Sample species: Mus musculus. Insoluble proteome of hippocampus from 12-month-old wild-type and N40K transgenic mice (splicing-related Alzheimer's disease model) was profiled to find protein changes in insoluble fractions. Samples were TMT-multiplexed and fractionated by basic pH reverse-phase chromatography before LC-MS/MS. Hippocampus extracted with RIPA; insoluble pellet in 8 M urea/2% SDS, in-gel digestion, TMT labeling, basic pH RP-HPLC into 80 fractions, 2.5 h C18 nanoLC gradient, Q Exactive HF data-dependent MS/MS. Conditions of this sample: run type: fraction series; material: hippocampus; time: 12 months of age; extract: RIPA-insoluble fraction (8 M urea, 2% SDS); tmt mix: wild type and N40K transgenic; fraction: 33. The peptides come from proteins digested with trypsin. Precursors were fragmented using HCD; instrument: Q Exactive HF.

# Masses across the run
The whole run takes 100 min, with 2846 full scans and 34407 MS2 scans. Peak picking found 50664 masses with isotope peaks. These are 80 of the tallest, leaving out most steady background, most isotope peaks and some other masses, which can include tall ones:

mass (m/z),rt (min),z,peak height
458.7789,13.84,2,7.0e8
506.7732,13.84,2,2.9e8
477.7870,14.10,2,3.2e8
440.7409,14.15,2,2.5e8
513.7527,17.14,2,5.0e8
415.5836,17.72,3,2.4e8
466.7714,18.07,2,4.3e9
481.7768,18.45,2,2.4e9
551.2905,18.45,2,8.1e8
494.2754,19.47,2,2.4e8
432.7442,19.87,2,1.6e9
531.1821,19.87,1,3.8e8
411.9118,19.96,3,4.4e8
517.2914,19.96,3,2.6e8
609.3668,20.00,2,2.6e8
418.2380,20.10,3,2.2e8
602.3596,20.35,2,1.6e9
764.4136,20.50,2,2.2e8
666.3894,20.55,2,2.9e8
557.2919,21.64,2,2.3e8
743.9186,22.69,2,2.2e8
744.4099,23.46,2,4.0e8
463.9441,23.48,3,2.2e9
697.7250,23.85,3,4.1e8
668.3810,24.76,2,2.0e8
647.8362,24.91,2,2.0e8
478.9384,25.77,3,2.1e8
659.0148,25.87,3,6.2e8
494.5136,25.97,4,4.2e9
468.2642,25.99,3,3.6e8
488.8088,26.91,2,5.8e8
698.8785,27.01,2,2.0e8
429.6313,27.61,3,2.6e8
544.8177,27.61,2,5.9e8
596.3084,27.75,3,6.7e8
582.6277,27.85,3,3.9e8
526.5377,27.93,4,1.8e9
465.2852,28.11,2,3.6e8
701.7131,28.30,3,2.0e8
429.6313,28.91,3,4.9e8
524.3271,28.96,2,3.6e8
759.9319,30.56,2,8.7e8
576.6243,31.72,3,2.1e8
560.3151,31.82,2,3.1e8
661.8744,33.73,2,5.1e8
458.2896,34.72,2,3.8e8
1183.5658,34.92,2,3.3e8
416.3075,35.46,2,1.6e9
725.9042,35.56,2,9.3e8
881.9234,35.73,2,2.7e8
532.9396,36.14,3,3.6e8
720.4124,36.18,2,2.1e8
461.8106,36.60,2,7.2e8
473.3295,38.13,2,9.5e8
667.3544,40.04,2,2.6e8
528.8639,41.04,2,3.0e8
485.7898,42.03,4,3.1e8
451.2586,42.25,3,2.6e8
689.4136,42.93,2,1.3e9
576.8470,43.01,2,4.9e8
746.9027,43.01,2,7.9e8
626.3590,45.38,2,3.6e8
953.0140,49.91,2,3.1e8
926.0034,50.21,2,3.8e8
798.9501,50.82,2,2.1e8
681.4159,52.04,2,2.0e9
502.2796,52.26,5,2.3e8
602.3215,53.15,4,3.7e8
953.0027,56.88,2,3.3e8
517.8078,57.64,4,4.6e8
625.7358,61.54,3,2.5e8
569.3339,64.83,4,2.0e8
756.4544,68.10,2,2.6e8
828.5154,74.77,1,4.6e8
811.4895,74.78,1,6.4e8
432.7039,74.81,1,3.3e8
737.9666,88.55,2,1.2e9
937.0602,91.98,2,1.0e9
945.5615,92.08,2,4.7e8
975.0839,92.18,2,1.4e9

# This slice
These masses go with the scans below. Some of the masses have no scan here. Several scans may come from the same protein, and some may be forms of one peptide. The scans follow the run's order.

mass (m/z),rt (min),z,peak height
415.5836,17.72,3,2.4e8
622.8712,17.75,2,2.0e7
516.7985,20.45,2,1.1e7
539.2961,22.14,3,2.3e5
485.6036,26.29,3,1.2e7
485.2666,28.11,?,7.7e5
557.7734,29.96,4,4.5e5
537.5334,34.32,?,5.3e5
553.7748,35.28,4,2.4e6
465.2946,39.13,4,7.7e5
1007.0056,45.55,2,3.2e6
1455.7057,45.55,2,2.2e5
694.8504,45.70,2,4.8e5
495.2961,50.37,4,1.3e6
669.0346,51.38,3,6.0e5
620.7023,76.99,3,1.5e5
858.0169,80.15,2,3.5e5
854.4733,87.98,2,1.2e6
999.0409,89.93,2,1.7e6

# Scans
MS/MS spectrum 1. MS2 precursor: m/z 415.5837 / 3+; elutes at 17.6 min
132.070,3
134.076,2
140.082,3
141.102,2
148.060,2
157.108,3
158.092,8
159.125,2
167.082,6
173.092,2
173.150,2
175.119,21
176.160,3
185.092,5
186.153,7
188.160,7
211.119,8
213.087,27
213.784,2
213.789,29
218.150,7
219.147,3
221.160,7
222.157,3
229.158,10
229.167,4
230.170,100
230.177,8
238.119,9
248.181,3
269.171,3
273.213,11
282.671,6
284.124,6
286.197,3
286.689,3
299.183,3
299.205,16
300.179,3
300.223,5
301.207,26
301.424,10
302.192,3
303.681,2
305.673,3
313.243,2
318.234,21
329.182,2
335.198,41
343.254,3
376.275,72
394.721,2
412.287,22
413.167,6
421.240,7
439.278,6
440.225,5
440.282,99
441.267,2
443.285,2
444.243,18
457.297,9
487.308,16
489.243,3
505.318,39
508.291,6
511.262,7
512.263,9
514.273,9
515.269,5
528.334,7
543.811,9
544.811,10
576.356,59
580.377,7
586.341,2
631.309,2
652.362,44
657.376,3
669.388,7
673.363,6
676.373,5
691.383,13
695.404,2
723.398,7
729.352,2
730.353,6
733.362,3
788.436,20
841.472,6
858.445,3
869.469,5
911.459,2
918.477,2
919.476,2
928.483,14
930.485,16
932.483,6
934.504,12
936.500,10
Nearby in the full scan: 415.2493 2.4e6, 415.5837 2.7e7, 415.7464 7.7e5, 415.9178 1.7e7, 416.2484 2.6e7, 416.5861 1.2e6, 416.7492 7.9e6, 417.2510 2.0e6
Assignment: [+229.1629]-ARPDAEK[+229.1629]
Reliability: near certain
Protein: Actin-related protein 2/3 complex subunit 2 (Arpc2, Q9CVB6)
Marked peaks: 376.275 (y1), 505.318 (y2), 576.356 (y3), 691.383 (y4), 788.436 (y5), 394.721 (y5(2+)), 301.207 (b1), 229.158 (b2(2+)), 669.388 (b4), 335.198 (b4(2+)), 869.469 (b6), 487.308 (y2-H2O), 440.282 (b2-NH3), 269.171 (b3-NH3(2+)), 652.362 (b4-NH3), 723.398 (b5-NH3), 273.213 (a1), 841.472 (a6), 185.092 (int PD-CO), 213.087 (int PD), 284.124 (int PDA), 413.167 (int PDAE), 440.225 (int RPDA), 230.170 (cleaved tag)

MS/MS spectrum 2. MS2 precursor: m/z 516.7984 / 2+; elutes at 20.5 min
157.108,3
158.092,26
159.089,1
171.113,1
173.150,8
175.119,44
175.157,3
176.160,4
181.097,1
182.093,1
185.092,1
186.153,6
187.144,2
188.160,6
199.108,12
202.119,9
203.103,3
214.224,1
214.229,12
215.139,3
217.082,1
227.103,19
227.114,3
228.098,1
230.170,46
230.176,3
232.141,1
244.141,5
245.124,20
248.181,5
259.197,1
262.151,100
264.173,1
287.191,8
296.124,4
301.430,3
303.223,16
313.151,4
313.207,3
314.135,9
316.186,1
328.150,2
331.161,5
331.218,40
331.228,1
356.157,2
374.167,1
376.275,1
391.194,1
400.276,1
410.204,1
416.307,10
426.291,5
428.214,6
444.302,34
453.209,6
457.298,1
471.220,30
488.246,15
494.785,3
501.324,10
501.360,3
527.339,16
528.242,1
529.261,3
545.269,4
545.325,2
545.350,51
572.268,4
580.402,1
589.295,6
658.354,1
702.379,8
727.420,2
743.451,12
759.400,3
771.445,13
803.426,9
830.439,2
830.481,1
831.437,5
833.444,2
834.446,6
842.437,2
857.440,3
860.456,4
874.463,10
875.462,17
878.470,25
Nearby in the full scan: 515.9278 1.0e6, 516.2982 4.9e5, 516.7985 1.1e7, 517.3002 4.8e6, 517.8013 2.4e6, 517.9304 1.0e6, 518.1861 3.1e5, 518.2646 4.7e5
Assignment: [+229.1629]-TITPESR
Reliability: near certain
Protein: Protein piccolo (Pclo, Q9QYX7)
Marked peaks: 175.119 (y1), 262.151 (y2), 391.194 (y3), 488.246 (y4), 589.295 (y5), 702.379 (y6), 331.218 (b1), 444.302 (b2), 545.350 (b3), 771.445 (b5), 157.108 (y1-H2O), 158.092 (y1-NH3), 244.141 (y2-H2O), 245.124 (y2-NH3), 374.167 (y3-NH3), 471.220 (y4-NH3), 572.268 (y5-NH3), 426.291 (b2-H2O), 527.339 (b3-H2O), 303.223 (a1), 416.307 (a2), 743.451 (a5), 171.113 (int TP-CO), 181.097 (int TP-H2O), 187.144 (int IT-CO), 199.108 (int TP), 215.139 (int IT), 217.082 (int ES), 227.103 (int PE), 296.124 (int PES-H2O), 314.135 (int PES), 328.150 (int TPE), 230.170 (cleaved tag)

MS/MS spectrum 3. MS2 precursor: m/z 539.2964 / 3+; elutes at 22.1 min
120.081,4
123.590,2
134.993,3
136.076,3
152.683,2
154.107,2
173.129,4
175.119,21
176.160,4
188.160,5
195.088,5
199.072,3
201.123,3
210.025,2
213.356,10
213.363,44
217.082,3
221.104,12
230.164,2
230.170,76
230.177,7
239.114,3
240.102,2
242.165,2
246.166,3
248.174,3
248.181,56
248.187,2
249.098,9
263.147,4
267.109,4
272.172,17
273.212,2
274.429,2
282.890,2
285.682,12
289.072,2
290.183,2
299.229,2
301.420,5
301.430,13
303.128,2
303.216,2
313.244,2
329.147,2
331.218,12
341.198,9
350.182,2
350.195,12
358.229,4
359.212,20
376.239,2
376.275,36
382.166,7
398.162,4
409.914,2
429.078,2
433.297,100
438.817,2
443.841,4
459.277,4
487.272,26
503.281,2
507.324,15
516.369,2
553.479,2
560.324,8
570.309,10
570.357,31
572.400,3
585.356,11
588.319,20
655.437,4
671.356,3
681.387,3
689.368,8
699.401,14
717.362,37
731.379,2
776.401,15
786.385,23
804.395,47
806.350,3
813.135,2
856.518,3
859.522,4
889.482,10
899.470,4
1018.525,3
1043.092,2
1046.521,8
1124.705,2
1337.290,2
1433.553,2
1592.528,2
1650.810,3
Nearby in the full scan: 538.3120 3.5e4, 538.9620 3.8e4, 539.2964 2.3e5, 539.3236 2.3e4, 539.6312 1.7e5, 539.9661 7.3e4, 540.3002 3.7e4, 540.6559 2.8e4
Assignment: [+229.1629]-EQTESIEHGK[+229.1629]
Reliability: near certain
Protein: Protein piccolo (Pclo, Q9QYX7)
Marked peaks: 376.275 (y1), 433.297 (y2), 570.357 (y3), 285.682 (y3(2+)), 699.401 (y4), 359.212 (b1), 487.272 (b2), 588.319 (b3), 717.362 (b4), 804.395 (b5), 1046.521 (b7), 681.387 (y4-H2O), 341.198 (y4-H2O(2+)), 570.309 (b3-H2O), 786.385 (b5-H2O), 899.470 (b6-H2O), 331.218 (a1), 459.277 (a2), 560.324 (a3), 689.368 (a4), 776.401 (a5), 1018.525 (a7), 173.129 (int SI-CO), 195.088 (int HG), 199.072 (int ES-H2O), 201.123 (int SI), 217.082 (int ES), 239.114 (int EH-CO), 249.098 (int EH-H2O), 267.109 (int EH), 230.170 (cleaved tag)

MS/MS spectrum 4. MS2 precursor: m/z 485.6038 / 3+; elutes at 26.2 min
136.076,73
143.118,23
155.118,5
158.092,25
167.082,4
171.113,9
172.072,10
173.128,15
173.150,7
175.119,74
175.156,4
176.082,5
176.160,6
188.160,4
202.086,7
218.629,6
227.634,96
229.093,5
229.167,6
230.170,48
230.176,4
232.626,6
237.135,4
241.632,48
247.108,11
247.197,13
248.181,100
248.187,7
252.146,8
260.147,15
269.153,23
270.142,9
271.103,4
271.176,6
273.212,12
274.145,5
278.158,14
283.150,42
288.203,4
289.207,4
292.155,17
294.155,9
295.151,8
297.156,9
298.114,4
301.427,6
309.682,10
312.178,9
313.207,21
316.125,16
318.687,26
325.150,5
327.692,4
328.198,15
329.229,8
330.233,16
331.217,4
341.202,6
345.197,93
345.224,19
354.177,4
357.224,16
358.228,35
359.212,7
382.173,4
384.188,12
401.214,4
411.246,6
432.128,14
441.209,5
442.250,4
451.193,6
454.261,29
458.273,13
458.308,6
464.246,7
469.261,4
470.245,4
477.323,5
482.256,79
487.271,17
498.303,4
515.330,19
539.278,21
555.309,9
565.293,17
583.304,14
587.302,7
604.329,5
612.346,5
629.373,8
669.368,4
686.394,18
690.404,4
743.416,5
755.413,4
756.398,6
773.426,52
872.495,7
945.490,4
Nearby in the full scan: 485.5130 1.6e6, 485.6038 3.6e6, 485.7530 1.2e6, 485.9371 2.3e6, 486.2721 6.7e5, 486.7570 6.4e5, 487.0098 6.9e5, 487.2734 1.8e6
Assignment: [+229.1629]-DHTVSGNGLGIR
Reliability: near certain
Protein: Protein piccolo (Pclo, Q9QYX7)
Marked peaks: 175.119 (y1), 288.203 (y2), 345.224 (y3), 458.308 (y4), 515.330 (y5), 629.373 (y6), 686.394 (y7), 773.426 (y8), 872.495 (y9), 487.271 (y10(2+)), 345.197 (b1), 482.256 (b2), 241.632 (b2(2+)), 583.304 (b3), 292.155 (b3(2+)), 158.092 (y1-NH3), 271.176 (y2-NH3), 328.198 (y3-NH3), 498.303 (y5-NH3), 612.346 (y6-NH3), 669.368 (y7-NH3), 755.413 (y8-H2O), 756.398 (y8-NH3), 464.246 (b2-H2O), 232.626 (b2-H2O(2+)), 565.293 (b3-H2O), 283.150 (b3-H2O(2+)), 454.261 (a2), 555.309 (a3), 143.118 (int GL-CO), 171.113 (int GL), 172.072 (int GN), 229.093 (int GNG), 316.125 (int SGNG), 230.170 (cleaved tag)

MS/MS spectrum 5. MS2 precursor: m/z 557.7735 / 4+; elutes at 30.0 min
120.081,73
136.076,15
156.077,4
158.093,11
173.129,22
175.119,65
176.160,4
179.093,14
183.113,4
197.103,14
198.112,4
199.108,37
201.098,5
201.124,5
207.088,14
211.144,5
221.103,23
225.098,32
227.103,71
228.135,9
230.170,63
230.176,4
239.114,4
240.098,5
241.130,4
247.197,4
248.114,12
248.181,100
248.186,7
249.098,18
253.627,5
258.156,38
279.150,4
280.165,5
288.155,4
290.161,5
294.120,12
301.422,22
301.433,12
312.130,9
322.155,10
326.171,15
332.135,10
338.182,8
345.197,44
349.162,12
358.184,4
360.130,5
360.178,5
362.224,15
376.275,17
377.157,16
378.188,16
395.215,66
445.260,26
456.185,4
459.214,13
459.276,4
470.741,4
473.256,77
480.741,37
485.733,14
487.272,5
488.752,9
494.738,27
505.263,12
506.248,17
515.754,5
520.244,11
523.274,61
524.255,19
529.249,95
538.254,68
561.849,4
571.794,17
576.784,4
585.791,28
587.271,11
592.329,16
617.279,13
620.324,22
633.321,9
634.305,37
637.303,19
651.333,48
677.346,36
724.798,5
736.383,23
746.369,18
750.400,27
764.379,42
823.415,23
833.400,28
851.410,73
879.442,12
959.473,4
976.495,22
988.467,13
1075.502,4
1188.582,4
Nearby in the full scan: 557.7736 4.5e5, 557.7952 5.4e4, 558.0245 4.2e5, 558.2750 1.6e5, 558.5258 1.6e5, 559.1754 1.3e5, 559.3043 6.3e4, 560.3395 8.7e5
Assignment: [+229.1629]-DQFGSSHSLPEVQQHM[+15.9949]R
Reliability: near certain
Protein: Protein piccolo (Pclo, Q9QYX7)
Marked peaks: 175.119 (y1), 322.155 (y2), 459.214 (y3), 587.271 (y4), 239.114 (y5(3+)), 345.197 (b1), 473.256 (b2), 620.324 (b3), 677.346 (b4), 764.379 (b5), 851.410 (b6), 988.467 (b7), 494.738 (b7(2+)), 1075.502 (b8), 538.254 (b8(2+)), 1188.582 (b9), 158.093 (y1-NH3), 258.156 (y2-CH4SO), 395.215 (y3-CH4SO), 523.274 (y4-CH4SO), 651.333 (y5-CH4SO), 750.400 (y6-CH4SO), 879.442 (y7-CH4SO), 976.495 (y8-CH4SO), 746.369 (b5-H2O), 833.400 (b6-H2O), 485.733 (b7-H2O(2+)), 529.249 (b8-H2O(2+)), 585.791 (b9-H2O(2+)), 445.260 (a2), 592.329 (a3), 736.383 (a5), 823.415 (a6), 173.129 (int SL-CO), 183.113 (int SL-H2O), 197.103 (int SH-CO), 199.108 (int PE-CO), 201.124 (int SL), 207.088 (int SH-H2O), 211.144 (int LP), 225.098 (int SH), 227.103 (int PE), 228.135 (int VQ), 294.120 (int SSH-H2O), 312.130 (int SSH), 326.171 (int PEV), 338.182 (int HSL), 120.081 (imm(F)), 230.170 (cleaved tag)

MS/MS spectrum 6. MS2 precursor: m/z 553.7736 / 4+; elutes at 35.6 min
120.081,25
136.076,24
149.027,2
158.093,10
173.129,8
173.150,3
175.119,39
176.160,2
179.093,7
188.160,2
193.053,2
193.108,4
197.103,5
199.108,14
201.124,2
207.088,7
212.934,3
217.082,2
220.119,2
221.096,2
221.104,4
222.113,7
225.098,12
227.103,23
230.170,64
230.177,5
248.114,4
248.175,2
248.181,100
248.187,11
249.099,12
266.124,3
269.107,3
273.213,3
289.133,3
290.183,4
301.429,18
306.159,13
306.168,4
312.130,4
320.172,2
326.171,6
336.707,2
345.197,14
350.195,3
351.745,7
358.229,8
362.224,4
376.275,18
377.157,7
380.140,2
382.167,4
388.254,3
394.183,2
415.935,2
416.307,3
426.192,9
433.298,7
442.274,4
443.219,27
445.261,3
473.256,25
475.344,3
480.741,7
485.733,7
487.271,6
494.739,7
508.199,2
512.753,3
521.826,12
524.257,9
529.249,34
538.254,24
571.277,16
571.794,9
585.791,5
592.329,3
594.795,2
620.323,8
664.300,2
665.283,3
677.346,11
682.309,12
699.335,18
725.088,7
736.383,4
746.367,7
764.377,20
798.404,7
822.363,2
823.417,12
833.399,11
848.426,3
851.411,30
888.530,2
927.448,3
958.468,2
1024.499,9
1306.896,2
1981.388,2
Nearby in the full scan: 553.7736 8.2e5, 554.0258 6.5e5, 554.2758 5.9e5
Against scan 5, this peptide measures about 16.00 Da lighter. Shared peaks include that scan's b2, b3, b4, b5, b6, b7(2+), b8(2+) and y1. Moved by the same mass: that scan's y2 to 306.159, y3 to 443.219, y4 to 571.277.
Assignment: [+229.1629]-DQFGSSHSLPEVQQHMR
Reliability: near certain
Protein: Protein piccolo (Pclo, Q9QYX7)
Marked peaks: 175.119 (y1), 306.159 (y2), 443.219 (y3), 222.113 (y3(2+)), 571.277 (y4), 699.335 (y5), 798.404 (y6), 927.448 (y7), 1024.499 (y8), 512.753 (y8(2+)), 345.197 (b1), 473.256 (b2), 620.323 (b3), 677.346 (b4), 764.377 (b5), 851.411 (b6), 494.739 (b7(2+)), 538.254 (b8(2+)), 594.795 (b9(2+)), 158.093 (y1-NH3), 289.133 (y2-NH3), 426.192 (y3-NH3), 682.309 (y5-NH3), 746.367 (b5-H2O), 833.399 (b6-H2O), 485.733 (b7-H2O(2+)), 529.249 (b8-H2O(2+)), 585.791 (b9-H2O(2+)), 445.261 (a2), 592.329 (a3), 736.383 (a5), 823.417 (a6), 173.129 (int SL-CO), 197.103 (int SH-CO), 199.108 (int PE-CO), 201.124 (int SL), 207.088 (int SH-H2O), 225.098 (int SH), 227.103 (int PE), 266.124 (int QH), 269.107 (int HM), 312.130 (int SSH), 326.171 (int PEV), 394.183 (int QQH), 120.081 (imm(F)), 230.170 (cleaved tag)

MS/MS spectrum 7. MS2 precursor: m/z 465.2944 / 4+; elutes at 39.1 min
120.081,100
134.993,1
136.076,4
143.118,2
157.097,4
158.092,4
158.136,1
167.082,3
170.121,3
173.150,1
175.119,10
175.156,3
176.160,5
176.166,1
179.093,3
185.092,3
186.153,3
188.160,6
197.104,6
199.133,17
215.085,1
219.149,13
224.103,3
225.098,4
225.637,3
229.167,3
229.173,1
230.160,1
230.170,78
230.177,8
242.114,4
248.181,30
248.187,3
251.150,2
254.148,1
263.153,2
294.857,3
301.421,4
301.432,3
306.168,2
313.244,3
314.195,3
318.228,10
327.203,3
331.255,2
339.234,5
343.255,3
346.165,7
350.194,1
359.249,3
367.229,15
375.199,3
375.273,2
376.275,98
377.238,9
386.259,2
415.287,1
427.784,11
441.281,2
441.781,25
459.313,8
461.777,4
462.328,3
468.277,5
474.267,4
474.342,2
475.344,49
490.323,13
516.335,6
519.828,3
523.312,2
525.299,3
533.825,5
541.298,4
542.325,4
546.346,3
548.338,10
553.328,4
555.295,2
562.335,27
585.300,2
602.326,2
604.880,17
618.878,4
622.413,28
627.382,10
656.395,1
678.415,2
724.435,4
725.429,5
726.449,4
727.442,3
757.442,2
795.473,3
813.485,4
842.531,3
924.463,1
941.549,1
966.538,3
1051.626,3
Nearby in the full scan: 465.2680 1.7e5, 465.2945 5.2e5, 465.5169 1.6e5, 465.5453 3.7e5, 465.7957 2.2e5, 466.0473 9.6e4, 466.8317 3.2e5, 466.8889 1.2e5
Assignment: [+229.1629]-HTGK[+229.1629]PSGIFVK[+229.1629]
Reliability: near certain
Protein: Exostosin-like 2 (Extl2, Q9ES89)
Marked peaks: 376.275 (y1), 475.344 (y2), 622.413 (y3), 367.229 (b1), 468.277 (b2), 525.299 (b3), 263.153 (b3(2+)), 441.781 (b4(2+)), 294.857 (b4(3+)), 533.825 (b6(2+)), 562.335 (b7(2+)), 618.878 (b8(2+)), 359.249 (y1-NH3), 225.637 (b2-H2O(2+)), 254.148 (b3-H2O(2+)), 553.328 (b7-H2O(2+)), 339.234 (a1), 157.097 (int PS-CO), 167.082 (int PS-H2O), 185.092 (int PS), 224.103 (int PSG-H2O), 242.114 (int PSG), 415.287 (int GK[+229.1629]), 516.335 (int TGK[+229.1629]), 120.081 (imm(F)), 230.170 (cleaved tag)

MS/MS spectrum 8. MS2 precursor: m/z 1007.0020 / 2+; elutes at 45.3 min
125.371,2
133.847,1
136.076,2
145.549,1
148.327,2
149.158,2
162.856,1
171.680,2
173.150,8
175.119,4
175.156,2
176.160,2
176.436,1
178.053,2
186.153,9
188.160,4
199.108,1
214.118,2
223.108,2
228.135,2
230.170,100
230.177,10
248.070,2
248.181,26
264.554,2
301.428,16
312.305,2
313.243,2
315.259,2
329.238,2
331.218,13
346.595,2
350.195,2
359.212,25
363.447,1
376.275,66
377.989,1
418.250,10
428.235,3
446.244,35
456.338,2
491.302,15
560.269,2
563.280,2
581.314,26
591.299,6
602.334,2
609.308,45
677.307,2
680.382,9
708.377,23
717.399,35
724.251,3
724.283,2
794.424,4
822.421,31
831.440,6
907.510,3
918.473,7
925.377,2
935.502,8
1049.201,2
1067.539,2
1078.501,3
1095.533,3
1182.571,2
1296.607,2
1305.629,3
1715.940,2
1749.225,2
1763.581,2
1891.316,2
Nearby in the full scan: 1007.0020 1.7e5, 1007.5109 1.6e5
Assignment: [+229.1629]-ESYVNLC[+57.0215]SNPEDK[+229.1629]
Reliability: near certain
Protein: Cullin-5 (Cul5, Q9D5V5)
Marked peaks: 376.275 (y1), 491.302 (y2), 717.399 (y4), 831.440 (y5), 918.473 (y6), 1078.501 (y7), 1305.629 (y9), 359.212 (b1), 446.244 (b2), 609.308 (b3), 708.377 (b4), 822.421 (b5), 935.502 (b6), 1095.533 (b7), 1182.571 (b8), 1296.607 (b9), 602.334 (y3-H2O), 428.235 (b2-H2O), 591.299 (b3-H2O), 331.218 (a1), 418.250 (a2), 581.314 (a3), 680.382 (a4), 794.424 (a5), 907.510 (a6), 1067.539 (a7), 214.118 (int VN), 228.135 (int NL), 248.070 (int C[+57.0215]S), 136.076 (imm(Y)), 230.170 (cleaved tag)

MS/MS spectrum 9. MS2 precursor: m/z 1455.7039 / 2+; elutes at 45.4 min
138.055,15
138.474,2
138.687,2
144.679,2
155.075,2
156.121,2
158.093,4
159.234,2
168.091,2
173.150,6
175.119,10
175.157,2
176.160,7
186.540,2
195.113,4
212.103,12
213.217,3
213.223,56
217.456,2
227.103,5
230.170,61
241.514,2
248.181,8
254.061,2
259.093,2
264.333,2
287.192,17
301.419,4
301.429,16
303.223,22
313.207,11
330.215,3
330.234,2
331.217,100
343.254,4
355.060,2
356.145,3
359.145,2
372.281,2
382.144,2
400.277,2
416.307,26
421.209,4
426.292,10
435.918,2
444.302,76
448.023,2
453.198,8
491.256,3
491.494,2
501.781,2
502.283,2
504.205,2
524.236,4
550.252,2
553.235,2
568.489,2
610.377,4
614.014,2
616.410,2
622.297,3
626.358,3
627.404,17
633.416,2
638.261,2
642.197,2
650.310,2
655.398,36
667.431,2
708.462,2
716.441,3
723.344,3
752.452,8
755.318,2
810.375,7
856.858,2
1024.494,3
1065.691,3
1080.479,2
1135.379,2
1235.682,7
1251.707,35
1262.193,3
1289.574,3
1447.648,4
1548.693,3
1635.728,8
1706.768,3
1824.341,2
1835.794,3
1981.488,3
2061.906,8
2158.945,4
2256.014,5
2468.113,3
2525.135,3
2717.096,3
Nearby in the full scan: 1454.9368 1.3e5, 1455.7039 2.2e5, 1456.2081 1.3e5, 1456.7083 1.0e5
Assignment: [+229.1629]-TLPNPPPEEASTGTQSTYSTMGTASR
Reliability: near certain
Protein: Protein piccolo (Pclo, Q9QYX7)
Marked peaks: 175.119 (y1), 491.256 (y5), 622.297 (y6), 723.344 (y7), 810.375 (y8), 1289.574 (y12), 1447.648 (y14), 1548.693 (y15), 1635.728 (y16), 1706.768 (y17), 1835.794 (y18), 2061.906 (y20), 2158.945 (y21), 2256.014 (y22), 331.217 (b1), 444.302 (b2), 655.398 (b4), 752.452 (b5), 158.093 (y1-NH3), 426.292 (b2-H2O), 303.223 (a1), 416.307 (a2), 627.404 (a4), 195.113 (int PP), 212.103 (int PN), 227.103 (int PE), 259.093 (int EE), 356.145 (int PEE), 421.209 (int PPPE), 453.198 (int PPEE), 524.236 (int PPEEA), 550.252 (int PPPEE), 230.170 (cleaved tag)

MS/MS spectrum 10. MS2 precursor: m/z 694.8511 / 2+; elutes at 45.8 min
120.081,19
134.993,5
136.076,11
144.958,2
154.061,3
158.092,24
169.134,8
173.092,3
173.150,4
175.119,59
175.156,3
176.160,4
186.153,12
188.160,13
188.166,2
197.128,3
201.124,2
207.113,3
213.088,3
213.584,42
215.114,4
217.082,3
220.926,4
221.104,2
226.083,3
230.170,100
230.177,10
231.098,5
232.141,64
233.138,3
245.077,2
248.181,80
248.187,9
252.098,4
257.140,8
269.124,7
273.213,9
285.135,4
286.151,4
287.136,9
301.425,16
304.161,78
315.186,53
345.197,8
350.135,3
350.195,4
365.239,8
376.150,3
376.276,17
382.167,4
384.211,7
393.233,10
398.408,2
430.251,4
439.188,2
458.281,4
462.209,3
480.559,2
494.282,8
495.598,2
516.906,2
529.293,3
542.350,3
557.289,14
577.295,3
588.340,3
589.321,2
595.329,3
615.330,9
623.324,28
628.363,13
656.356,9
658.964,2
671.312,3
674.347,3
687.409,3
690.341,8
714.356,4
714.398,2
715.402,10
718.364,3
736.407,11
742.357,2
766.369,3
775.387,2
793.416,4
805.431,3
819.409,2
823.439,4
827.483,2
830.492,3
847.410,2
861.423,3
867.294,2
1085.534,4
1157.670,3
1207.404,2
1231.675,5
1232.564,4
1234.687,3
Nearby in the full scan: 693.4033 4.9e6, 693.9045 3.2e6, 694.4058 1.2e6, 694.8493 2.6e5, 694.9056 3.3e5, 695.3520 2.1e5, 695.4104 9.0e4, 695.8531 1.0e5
Assignment: [+229.1629]-YTEISFDER
Reliability: near certain
Protein: Unconventional myosin-Va (Myo5c, E9Q1F5)
Marked peaks: 175.119 (y1), 304.161 (y2), 766.369 (y6), 393.233 (b1), 494.282 (b2), 623.324 (b3), 736.407 (b4), 823.439 (b5), 1085.534 (b7), 158.092 (y1-NH3), 286.151 (y2-H2O), 287.136 (y2-NH3), 805.431 (b5-H2O), 365.239 (a1), 595.329 (a3), 350.135 (int SFD), 120.081 (imm(F)), 136.076 (imm(Y)), 230.170 (cleaved tag)

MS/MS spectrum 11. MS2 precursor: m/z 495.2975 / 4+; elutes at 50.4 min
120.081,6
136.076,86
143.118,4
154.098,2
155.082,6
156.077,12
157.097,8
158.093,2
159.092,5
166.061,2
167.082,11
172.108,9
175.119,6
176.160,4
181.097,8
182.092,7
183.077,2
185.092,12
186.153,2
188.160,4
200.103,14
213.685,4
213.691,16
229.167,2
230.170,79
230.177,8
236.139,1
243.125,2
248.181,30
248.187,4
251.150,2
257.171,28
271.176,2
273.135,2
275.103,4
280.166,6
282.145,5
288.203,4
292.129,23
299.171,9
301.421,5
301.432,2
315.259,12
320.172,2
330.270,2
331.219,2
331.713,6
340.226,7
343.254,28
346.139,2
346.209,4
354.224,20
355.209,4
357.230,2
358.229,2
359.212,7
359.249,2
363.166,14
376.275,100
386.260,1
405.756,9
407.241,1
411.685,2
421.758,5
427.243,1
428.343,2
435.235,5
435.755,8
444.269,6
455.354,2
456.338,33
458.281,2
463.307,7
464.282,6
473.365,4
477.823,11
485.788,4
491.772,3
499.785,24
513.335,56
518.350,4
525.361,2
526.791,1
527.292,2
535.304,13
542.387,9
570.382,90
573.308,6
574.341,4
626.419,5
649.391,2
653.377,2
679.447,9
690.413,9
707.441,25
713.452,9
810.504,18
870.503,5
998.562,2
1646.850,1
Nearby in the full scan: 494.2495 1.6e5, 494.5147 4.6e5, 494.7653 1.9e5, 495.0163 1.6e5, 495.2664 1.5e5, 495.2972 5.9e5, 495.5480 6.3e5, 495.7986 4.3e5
Assignment: [+229.1629]-LLNHYQAVPSLHK[+229.1629]
Reliability: near certain
Protein: Exostosin-like 2 (Extl2, Q9ES89)
Marked peaks: 376.275 (y1), 513.335 (y2), 257.171 (y2(2+)), 626.419 (y3), 713.452 (y4), 357.230 (y4(2+)), 810.504 (y5), 405.756 (y5(2+)), 343.254 (b1), 456.338 (b2), 570.382 (b3), 707.441 (b4), 354.224 (b4(2+)), 870.503 (b5), 435.755 (b5(2+)), 998.562 (b6), 499.785 (b6(2+)), 535.304 (b7(2+)), 359.249 (y1-NH3), 690.413 (b4-NH3), 427.243 (b5-NH3(2+)), 526.791 (b7-NH3(2+)), 315.259 (a1), 428.343 (a2), 542.387 (a3), 679.447 (a4), 157.097 (int PS-CO), 167.082 (int PS-H2O), 172.108 (int QA-CO), 185.092 (int PS), 200.103 (int QA), 251.150 (int LH), 292.129 (int YQ), 299.171 (int QAV), 363.166 (int YQA), 435.235 (int PSLH), 136.076 (imm(Y)), 230.170 (cleaved tag), 527.292 (b7-NH3(2+) M+1)

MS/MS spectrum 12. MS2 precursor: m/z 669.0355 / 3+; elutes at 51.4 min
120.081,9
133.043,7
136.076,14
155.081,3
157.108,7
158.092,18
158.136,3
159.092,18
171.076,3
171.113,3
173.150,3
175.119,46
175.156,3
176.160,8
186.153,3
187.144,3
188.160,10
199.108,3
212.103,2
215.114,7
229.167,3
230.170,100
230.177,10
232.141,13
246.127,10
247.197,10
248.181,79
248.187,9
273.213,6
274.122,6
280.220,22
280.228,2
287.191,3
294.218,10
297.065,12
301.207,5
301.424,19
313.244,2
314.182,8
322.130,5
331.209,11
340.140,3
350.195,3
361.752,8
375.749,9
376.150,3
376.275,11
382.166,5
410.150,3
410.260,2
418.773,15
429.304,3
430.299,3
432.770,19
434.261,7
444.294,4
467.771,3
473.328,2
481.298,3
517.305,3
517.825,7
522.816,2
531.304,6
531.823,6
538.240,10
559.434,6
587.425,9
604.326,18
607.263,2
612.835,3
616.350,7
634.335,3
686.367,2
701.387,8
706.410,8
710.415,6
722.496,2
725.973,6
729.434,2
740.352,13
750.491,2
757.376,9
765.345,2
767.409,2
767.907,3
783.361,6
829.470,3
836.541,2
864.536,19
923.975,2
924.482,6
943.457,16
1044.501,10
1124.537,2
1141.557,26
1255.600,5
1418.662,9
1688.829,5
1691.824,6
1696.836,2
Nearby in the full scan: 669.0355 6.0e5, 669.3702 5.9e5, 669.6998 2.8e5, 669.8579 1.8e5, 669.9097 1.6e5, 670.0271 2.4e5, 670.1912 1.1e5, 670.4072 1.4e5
Assignment: [+229.1629]-K[+229.1629]YNPTWH[+15.9949]C[+57.0215]IVGR
Reliability: likely
Protein: Dynein light chain 2, cytoplasmic (Dynll2, Q9D0M5) (or a close relative), if the peptide is right
Marked peaks: 175.119 (y1), 232.141 (y2), 331.209 (y3), 444.294 (y4), 604.326 (y5), 757.376 (y6), 943.457 (y7), 1044.501 (y8), 1141.557 (y9), 1255.600 (y10), 1418.662 (y11), 587.425 (b1), 294.218 (b1(2+)), 750.491 (b2), 375.749 (b2(2+)), 864.536 (b3), 432.770 (b3(2+)), 481.298 (b4(2+)), 531.823 (b5(2+)), 701.387 (b7(2+)), 157.108 (y1-H2O), 158.092 (y1-NH3), 215.114 (y2-NH3), 314.182 (y3-NH3), 740.352 (y6-NH3), 1124.537 (y9-NH3), 522.816 (b5-H2O(2+)), 616.350 (b6-NH3(2+)), 559.434 (a1), 722.496 (a2), 836.541 (a3), 538.240 (int PTWH[+15.9949]), 133.043 (imm(C(cam))), 136.076 (imm(Y)), 159.092 (imm(W)), 230.170 (cleaved tag)

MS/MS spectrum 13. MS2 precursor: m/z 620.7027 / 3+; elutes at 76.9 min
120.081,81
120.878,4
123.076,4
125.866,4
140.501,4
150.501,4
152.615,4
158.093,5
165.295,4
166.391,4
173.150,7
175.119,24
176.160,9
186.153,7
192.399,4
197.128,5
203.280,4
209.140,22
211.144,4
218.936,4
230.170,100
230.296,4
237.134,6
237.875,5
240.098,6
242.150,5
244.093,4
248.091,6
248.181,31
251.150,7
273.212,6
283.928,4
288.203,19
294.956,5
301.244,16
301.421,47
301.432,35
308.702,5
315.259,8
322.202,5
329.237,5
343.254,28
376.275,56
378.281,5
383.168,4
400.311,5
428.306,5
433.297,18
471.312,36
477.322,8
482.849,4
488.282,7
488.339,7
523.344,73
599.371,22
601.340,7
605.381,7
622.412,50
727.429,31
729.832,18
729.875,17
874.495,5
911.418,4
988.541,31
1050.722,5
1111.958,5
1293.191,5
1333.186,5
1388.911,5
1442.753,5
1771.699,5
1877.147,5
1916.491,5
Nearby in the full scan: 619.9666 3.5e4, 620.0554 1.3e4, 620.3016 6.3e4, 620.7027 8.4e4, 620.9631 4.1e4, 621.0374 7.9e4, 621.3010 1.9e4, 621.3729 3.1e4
Assignment: [+229.1629]-LQQQFNLHVFK[+229.1629]
Reliability: near certain
Protein: Unconventional myosin-Va (Myo5c, E9Q1F5)
Marked peaks: 376.275 (y1), 523.344 (y2), 622.412 (y3), 343.254 (b1), 471.312 (b2), 599.371 (b3), 727.429 (b4), 874.495 (b5), 988.541 (b6), 605.381 (y3-NH3), 315.259 (a1), 209.140 (int HV-CO), 237.134 (int HV), 251.150 (int LH), 120.081 (imm(F)), 230.170 (cleaved tag)

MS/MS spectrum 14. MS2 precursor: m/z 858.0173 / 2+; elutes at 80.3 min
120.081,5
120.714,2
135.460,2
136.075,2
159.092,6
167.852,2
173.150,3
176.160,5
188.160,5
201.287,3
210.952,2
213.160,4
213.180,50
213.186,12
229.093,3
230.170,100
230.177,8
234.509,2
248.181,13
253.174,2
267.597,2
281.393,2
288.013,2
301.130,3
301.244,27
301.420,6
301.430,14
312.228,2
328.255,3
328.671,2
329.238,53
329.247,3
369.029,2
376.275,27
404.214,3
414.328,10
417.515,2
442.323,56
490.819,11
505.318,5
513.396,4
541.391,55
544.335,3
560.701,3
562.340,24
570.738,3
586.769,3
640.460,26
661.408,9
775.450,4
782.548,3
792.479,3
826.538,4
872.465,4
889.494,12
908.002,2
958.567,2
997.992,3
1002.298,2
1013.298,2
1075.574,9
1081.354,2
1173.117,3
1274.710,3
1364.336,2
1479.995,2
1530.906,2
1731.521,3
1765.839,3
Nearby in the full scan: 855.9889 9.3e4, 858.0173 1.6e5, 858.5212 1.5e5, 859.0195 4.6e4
Assignment: [+229.1629]-VIVVWNNVGEK[+229.1629]
Reliability: near certain
Protein: Exostosin-like 2 (Extl2, Q9ES89)
Marked peaks: 376.275 (y1), 505.318 (y2), 562.340 (y3), 661.408 (y4), 775.450 (y5), 889.494 (y6), 1075.574 (y7), 329.238 (b1), 442.323 (b2), 541.391 (b3), 640.460 (b4), 826.538 (b5), 872.465 (y6-NH3), 301.244 (a1), 414.328 (a2), 513.396 (a3), 213.160 (int IV), 229.093 (int NN), 301.130 (int WN), 312.228 (int IVV), 159.092 (imm(W)), 230.170 (cleaved tag)

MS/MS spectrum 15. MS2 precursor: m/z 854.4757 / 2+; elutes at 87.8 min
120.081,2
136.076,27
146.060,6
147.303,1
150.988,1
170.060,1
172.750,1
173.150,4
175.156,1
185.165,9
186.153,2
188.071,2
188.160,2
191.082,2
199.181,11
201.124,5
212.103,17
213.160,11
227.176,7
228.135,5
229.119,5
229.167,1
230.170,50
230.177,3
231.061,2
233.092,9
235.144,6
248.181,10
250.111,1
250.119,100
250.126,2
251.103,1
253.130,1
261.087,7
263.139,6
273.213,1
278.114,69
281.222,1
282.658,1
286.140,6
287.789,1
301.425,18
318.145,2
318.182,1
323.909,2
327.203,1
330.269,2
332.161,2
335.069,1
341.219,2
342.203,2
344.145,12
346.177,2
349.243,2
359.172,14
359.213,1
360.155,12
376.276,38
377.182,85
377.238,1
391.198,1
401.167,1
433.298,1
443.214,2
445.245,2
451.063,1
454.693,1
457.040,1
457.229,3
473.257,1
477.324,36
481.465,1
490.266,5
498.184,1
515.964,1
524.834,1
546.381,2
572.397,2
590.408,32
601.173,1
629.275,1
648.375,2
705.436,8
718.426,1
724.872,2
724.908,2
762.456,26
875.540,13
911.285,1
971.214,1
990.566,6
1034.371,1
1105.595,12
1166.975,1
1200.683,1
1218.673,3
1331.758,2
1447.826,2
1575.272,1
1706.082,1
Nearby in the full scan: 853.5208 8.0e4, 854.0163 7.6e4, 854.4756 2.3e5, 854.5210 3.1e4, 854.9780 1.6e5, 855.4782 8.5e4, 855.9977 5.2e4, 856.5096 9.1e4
Assignment: NYVLIDDIGDITK[+229.1629]
Reliability: near certain
Protein: Protein piccolo (Pclo, Q9QYX7)
Marked peaks: 376.276 (y1), 477.324 (y2), 590.408 (y3), 705.436 (y4), 762.456 (y5), 875.540 (y6), 990.566 (y7), 1105.595 (y8), 1218.673 (y9), 1331.758 (y10), 278.114 (b2), 377.182 (b3), 490.266 (b4), 572.397 (y3-H2O), 261.087 (b2-NH3), 359.172 (b3-H2O), 360.155 (b3-NH3), 250.119 (a2), 185.165 (int VL-CO), 199.181 (int LI-CO), 201.124 (int ID-CO), 213.160 (int VL), 227.176 (int LI), 229.119 (int ID), 231.061 (int DD), 235.144 (int YV-CO), 263.139 (int YV), 286.140 (int DIG), 342.203 (int LID), 344.145 (int IDD), 401.167 (int DDIG), 457.229 (int LIDD), 136.076 (imm(Y)), 230.170 (cleaved tag)

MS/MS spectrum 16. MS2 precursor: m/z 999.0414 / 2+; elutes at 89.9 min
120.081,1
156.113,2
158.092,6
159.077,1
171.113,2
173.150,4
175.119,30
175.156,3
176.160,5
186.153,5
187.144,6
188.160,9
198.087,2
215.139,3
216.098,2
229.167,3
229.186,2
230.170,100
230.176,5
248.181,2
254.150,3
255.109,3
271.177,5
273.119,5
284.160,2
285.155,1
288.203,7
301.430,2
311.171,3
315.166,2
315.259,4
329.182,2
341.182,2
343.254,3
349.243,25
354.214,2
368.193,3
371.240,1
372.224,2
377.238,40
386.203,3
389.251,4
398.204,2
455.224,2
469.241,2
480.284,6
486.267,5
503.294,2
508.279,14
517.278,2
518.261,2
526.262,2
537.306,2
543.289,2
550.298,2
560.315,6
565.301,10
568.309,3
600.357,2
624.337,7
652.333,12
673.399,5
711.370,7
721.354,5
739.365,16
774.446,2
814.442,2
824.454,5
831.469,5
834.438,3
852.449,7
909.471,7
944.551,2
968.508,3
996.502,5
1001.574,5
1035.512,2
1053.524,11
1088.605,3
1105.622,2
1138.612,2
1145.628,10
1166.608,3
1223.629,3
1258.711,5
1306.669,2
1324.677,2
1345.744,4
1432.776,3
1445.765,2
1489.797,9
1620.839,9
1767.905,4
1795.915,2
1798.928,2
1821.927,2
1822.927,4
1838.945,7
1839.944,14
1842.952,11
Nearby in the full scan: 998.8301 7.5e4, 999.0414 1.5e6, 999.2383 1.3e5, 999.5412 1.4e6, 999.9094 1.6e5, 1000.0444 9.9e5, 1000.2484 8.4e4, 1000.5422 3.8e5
Assignment: [+229.1629]-FMGSSLGSGLGTLGNTIR
Reliability: near certain
Protein: Protein piccolo (Pclo, Q9QYX7)
Marked peaks: 175.119 (y1), 288.203 (y2), 389.251 (y3), 503.294 (y4), 560.315 (y5), 673.399 (y6), 774.446 (y7), 831.469 (y8), 944.551 (y9), 1001.574 (y10), 1088.605 (y11), 1145.628 (y12), 1258.711 (y13), 1345.744 (y14), 1432.776 (y15), 1489.797 (y16), 1620.839 (y17), 377.238 (b1), 508.279 (b2), 565.301 (b3), 652.333 (b4), 739.365 (b5), 852.449 (b6), 909.471 (b7), 996.502 (b8), 1053.524 (b9), 1166.608 (b10), 1223.629 (b11), 1324.677 (b12), 158.092 (y1-NH3), 271.177 (y2-NH3), 371.240 (y3-H2O), 372.224 (y3-NH3), 486.267 (y4-NH3), 543.289 (y5-NH3), 814.442 (y8-NH3), 721.354 (b5-H2O), 834.438 (b6-H2O), 1035.512 (b9-H2O), 1306.669 (b12-H2O), 349.243 (a1), 480.284 (a2), 537.306 (a3), 624.337 (a4), 711.370 (a5), 824.454 (a6), 968.508 (a8), 1138.612 (a10), 159.077 (int GT), 171.113 (int LG), 187.144 (int TL-CO), 198.087 (int NT-H2O), 215.139 (int TL), 216.098 (int NT), 255.109 (int GNT-H2O), 273.119 (int GNT), 285.155 (int LGN), 311.171 (int NTI-H2O), 315.166 (int LGSG), 329.182 (int NTI), 386.203 (int TLGN), 120.081 (imm(F)), 230.170 (cleaved tag)

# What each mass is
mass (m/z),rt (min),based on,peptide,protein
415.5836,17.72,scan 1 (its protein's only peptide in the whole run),[+229.1629]-ARPDAEK[+229.1629],Arpc2 (rests on one peptide)
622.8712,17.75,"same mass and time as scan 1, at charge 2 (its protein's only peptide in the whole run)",[+229.1629]-ARPDAEK[+229.1629],Arpc2 (rests on one peptide)
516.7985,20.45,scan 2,[+229.1629]-TITPESR,Pclo
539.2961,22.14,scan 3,[+229.1629]-EQTESIEHGK[+229.1629],Pclo
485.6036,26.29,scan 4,[+229.1629]-DHTVSGNGLGIR,Pclo
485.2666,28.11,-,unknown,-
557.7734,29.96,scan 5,[+229.1629]-DQFGSSHSLPEVQQHM[+15.9949]R,Pclo
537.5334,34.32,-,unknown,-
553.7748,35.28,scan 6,[+229.1629]-DQFGSSHSLPEVQQHMR,Pclo
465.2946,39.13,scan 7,[+229.1629]-HTGK[+229.1629]PSGIFVK[+229.1629],Extl2
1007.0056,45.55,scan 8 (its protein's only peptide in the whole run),[+229.1629]-ESYVNLC[+57.0215]SNPEDK[+229.1629],Cul5 (rests on one peptide)
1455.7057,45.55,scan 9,[+229.1629]-TLPNPPPEEASTGTQSTYSTMGTASR,Pclo
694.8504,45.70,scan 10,[+229.1629]-YTEISFDER,Myo5c
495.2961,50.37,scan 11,[+229.1629]-LLNHYQAVPSLHK[+229.1629],Extl2
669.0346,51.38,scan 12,[+229.1629]-K[+229.1629]YNPTWH[+15.9949]C[+57.0215]IVGR (uncertain),"Dynll2 (or a close relative), if the peptide is right"
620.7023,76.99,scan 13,[+229.1629]-LQQQFNLHVFK[+229.1629],Myo5c
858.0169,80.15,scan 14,[+229.1629]-VIVVWNNVGEK[+229.1629],Extl2
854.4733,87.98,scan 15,NYVLIDDIGDITK[+229.1629],Pclo
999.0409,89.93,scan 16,[+229.1629]-FMGSSLGSGLGTLGNTIR,Pclo

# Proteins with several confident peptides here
- Scans 2, 3, 4, 5, 6, 9, 15 and 16: 7 peptides of Protein piccolo (Pclo, Q9QYX7). These scans cover residues 2184-2190, 3651-3676, 3973-3985, 4183-4200, 4318-4334, 4433-4444 and 4755-4764 of its 5068 residues.
- Scans 7, 11 and 14: 3 peptides of Exostosin-like 2 (Extl2, Q9ES89). These scans cover residues 83-106 and 256-266 of its 330 residues.
- Scans 10 and 13: 2 peptides of Unconventional myosin-Va (Myo5c, E9Q1F5). These scans cover residues 221-229 and 459-469 of its 1742 residues.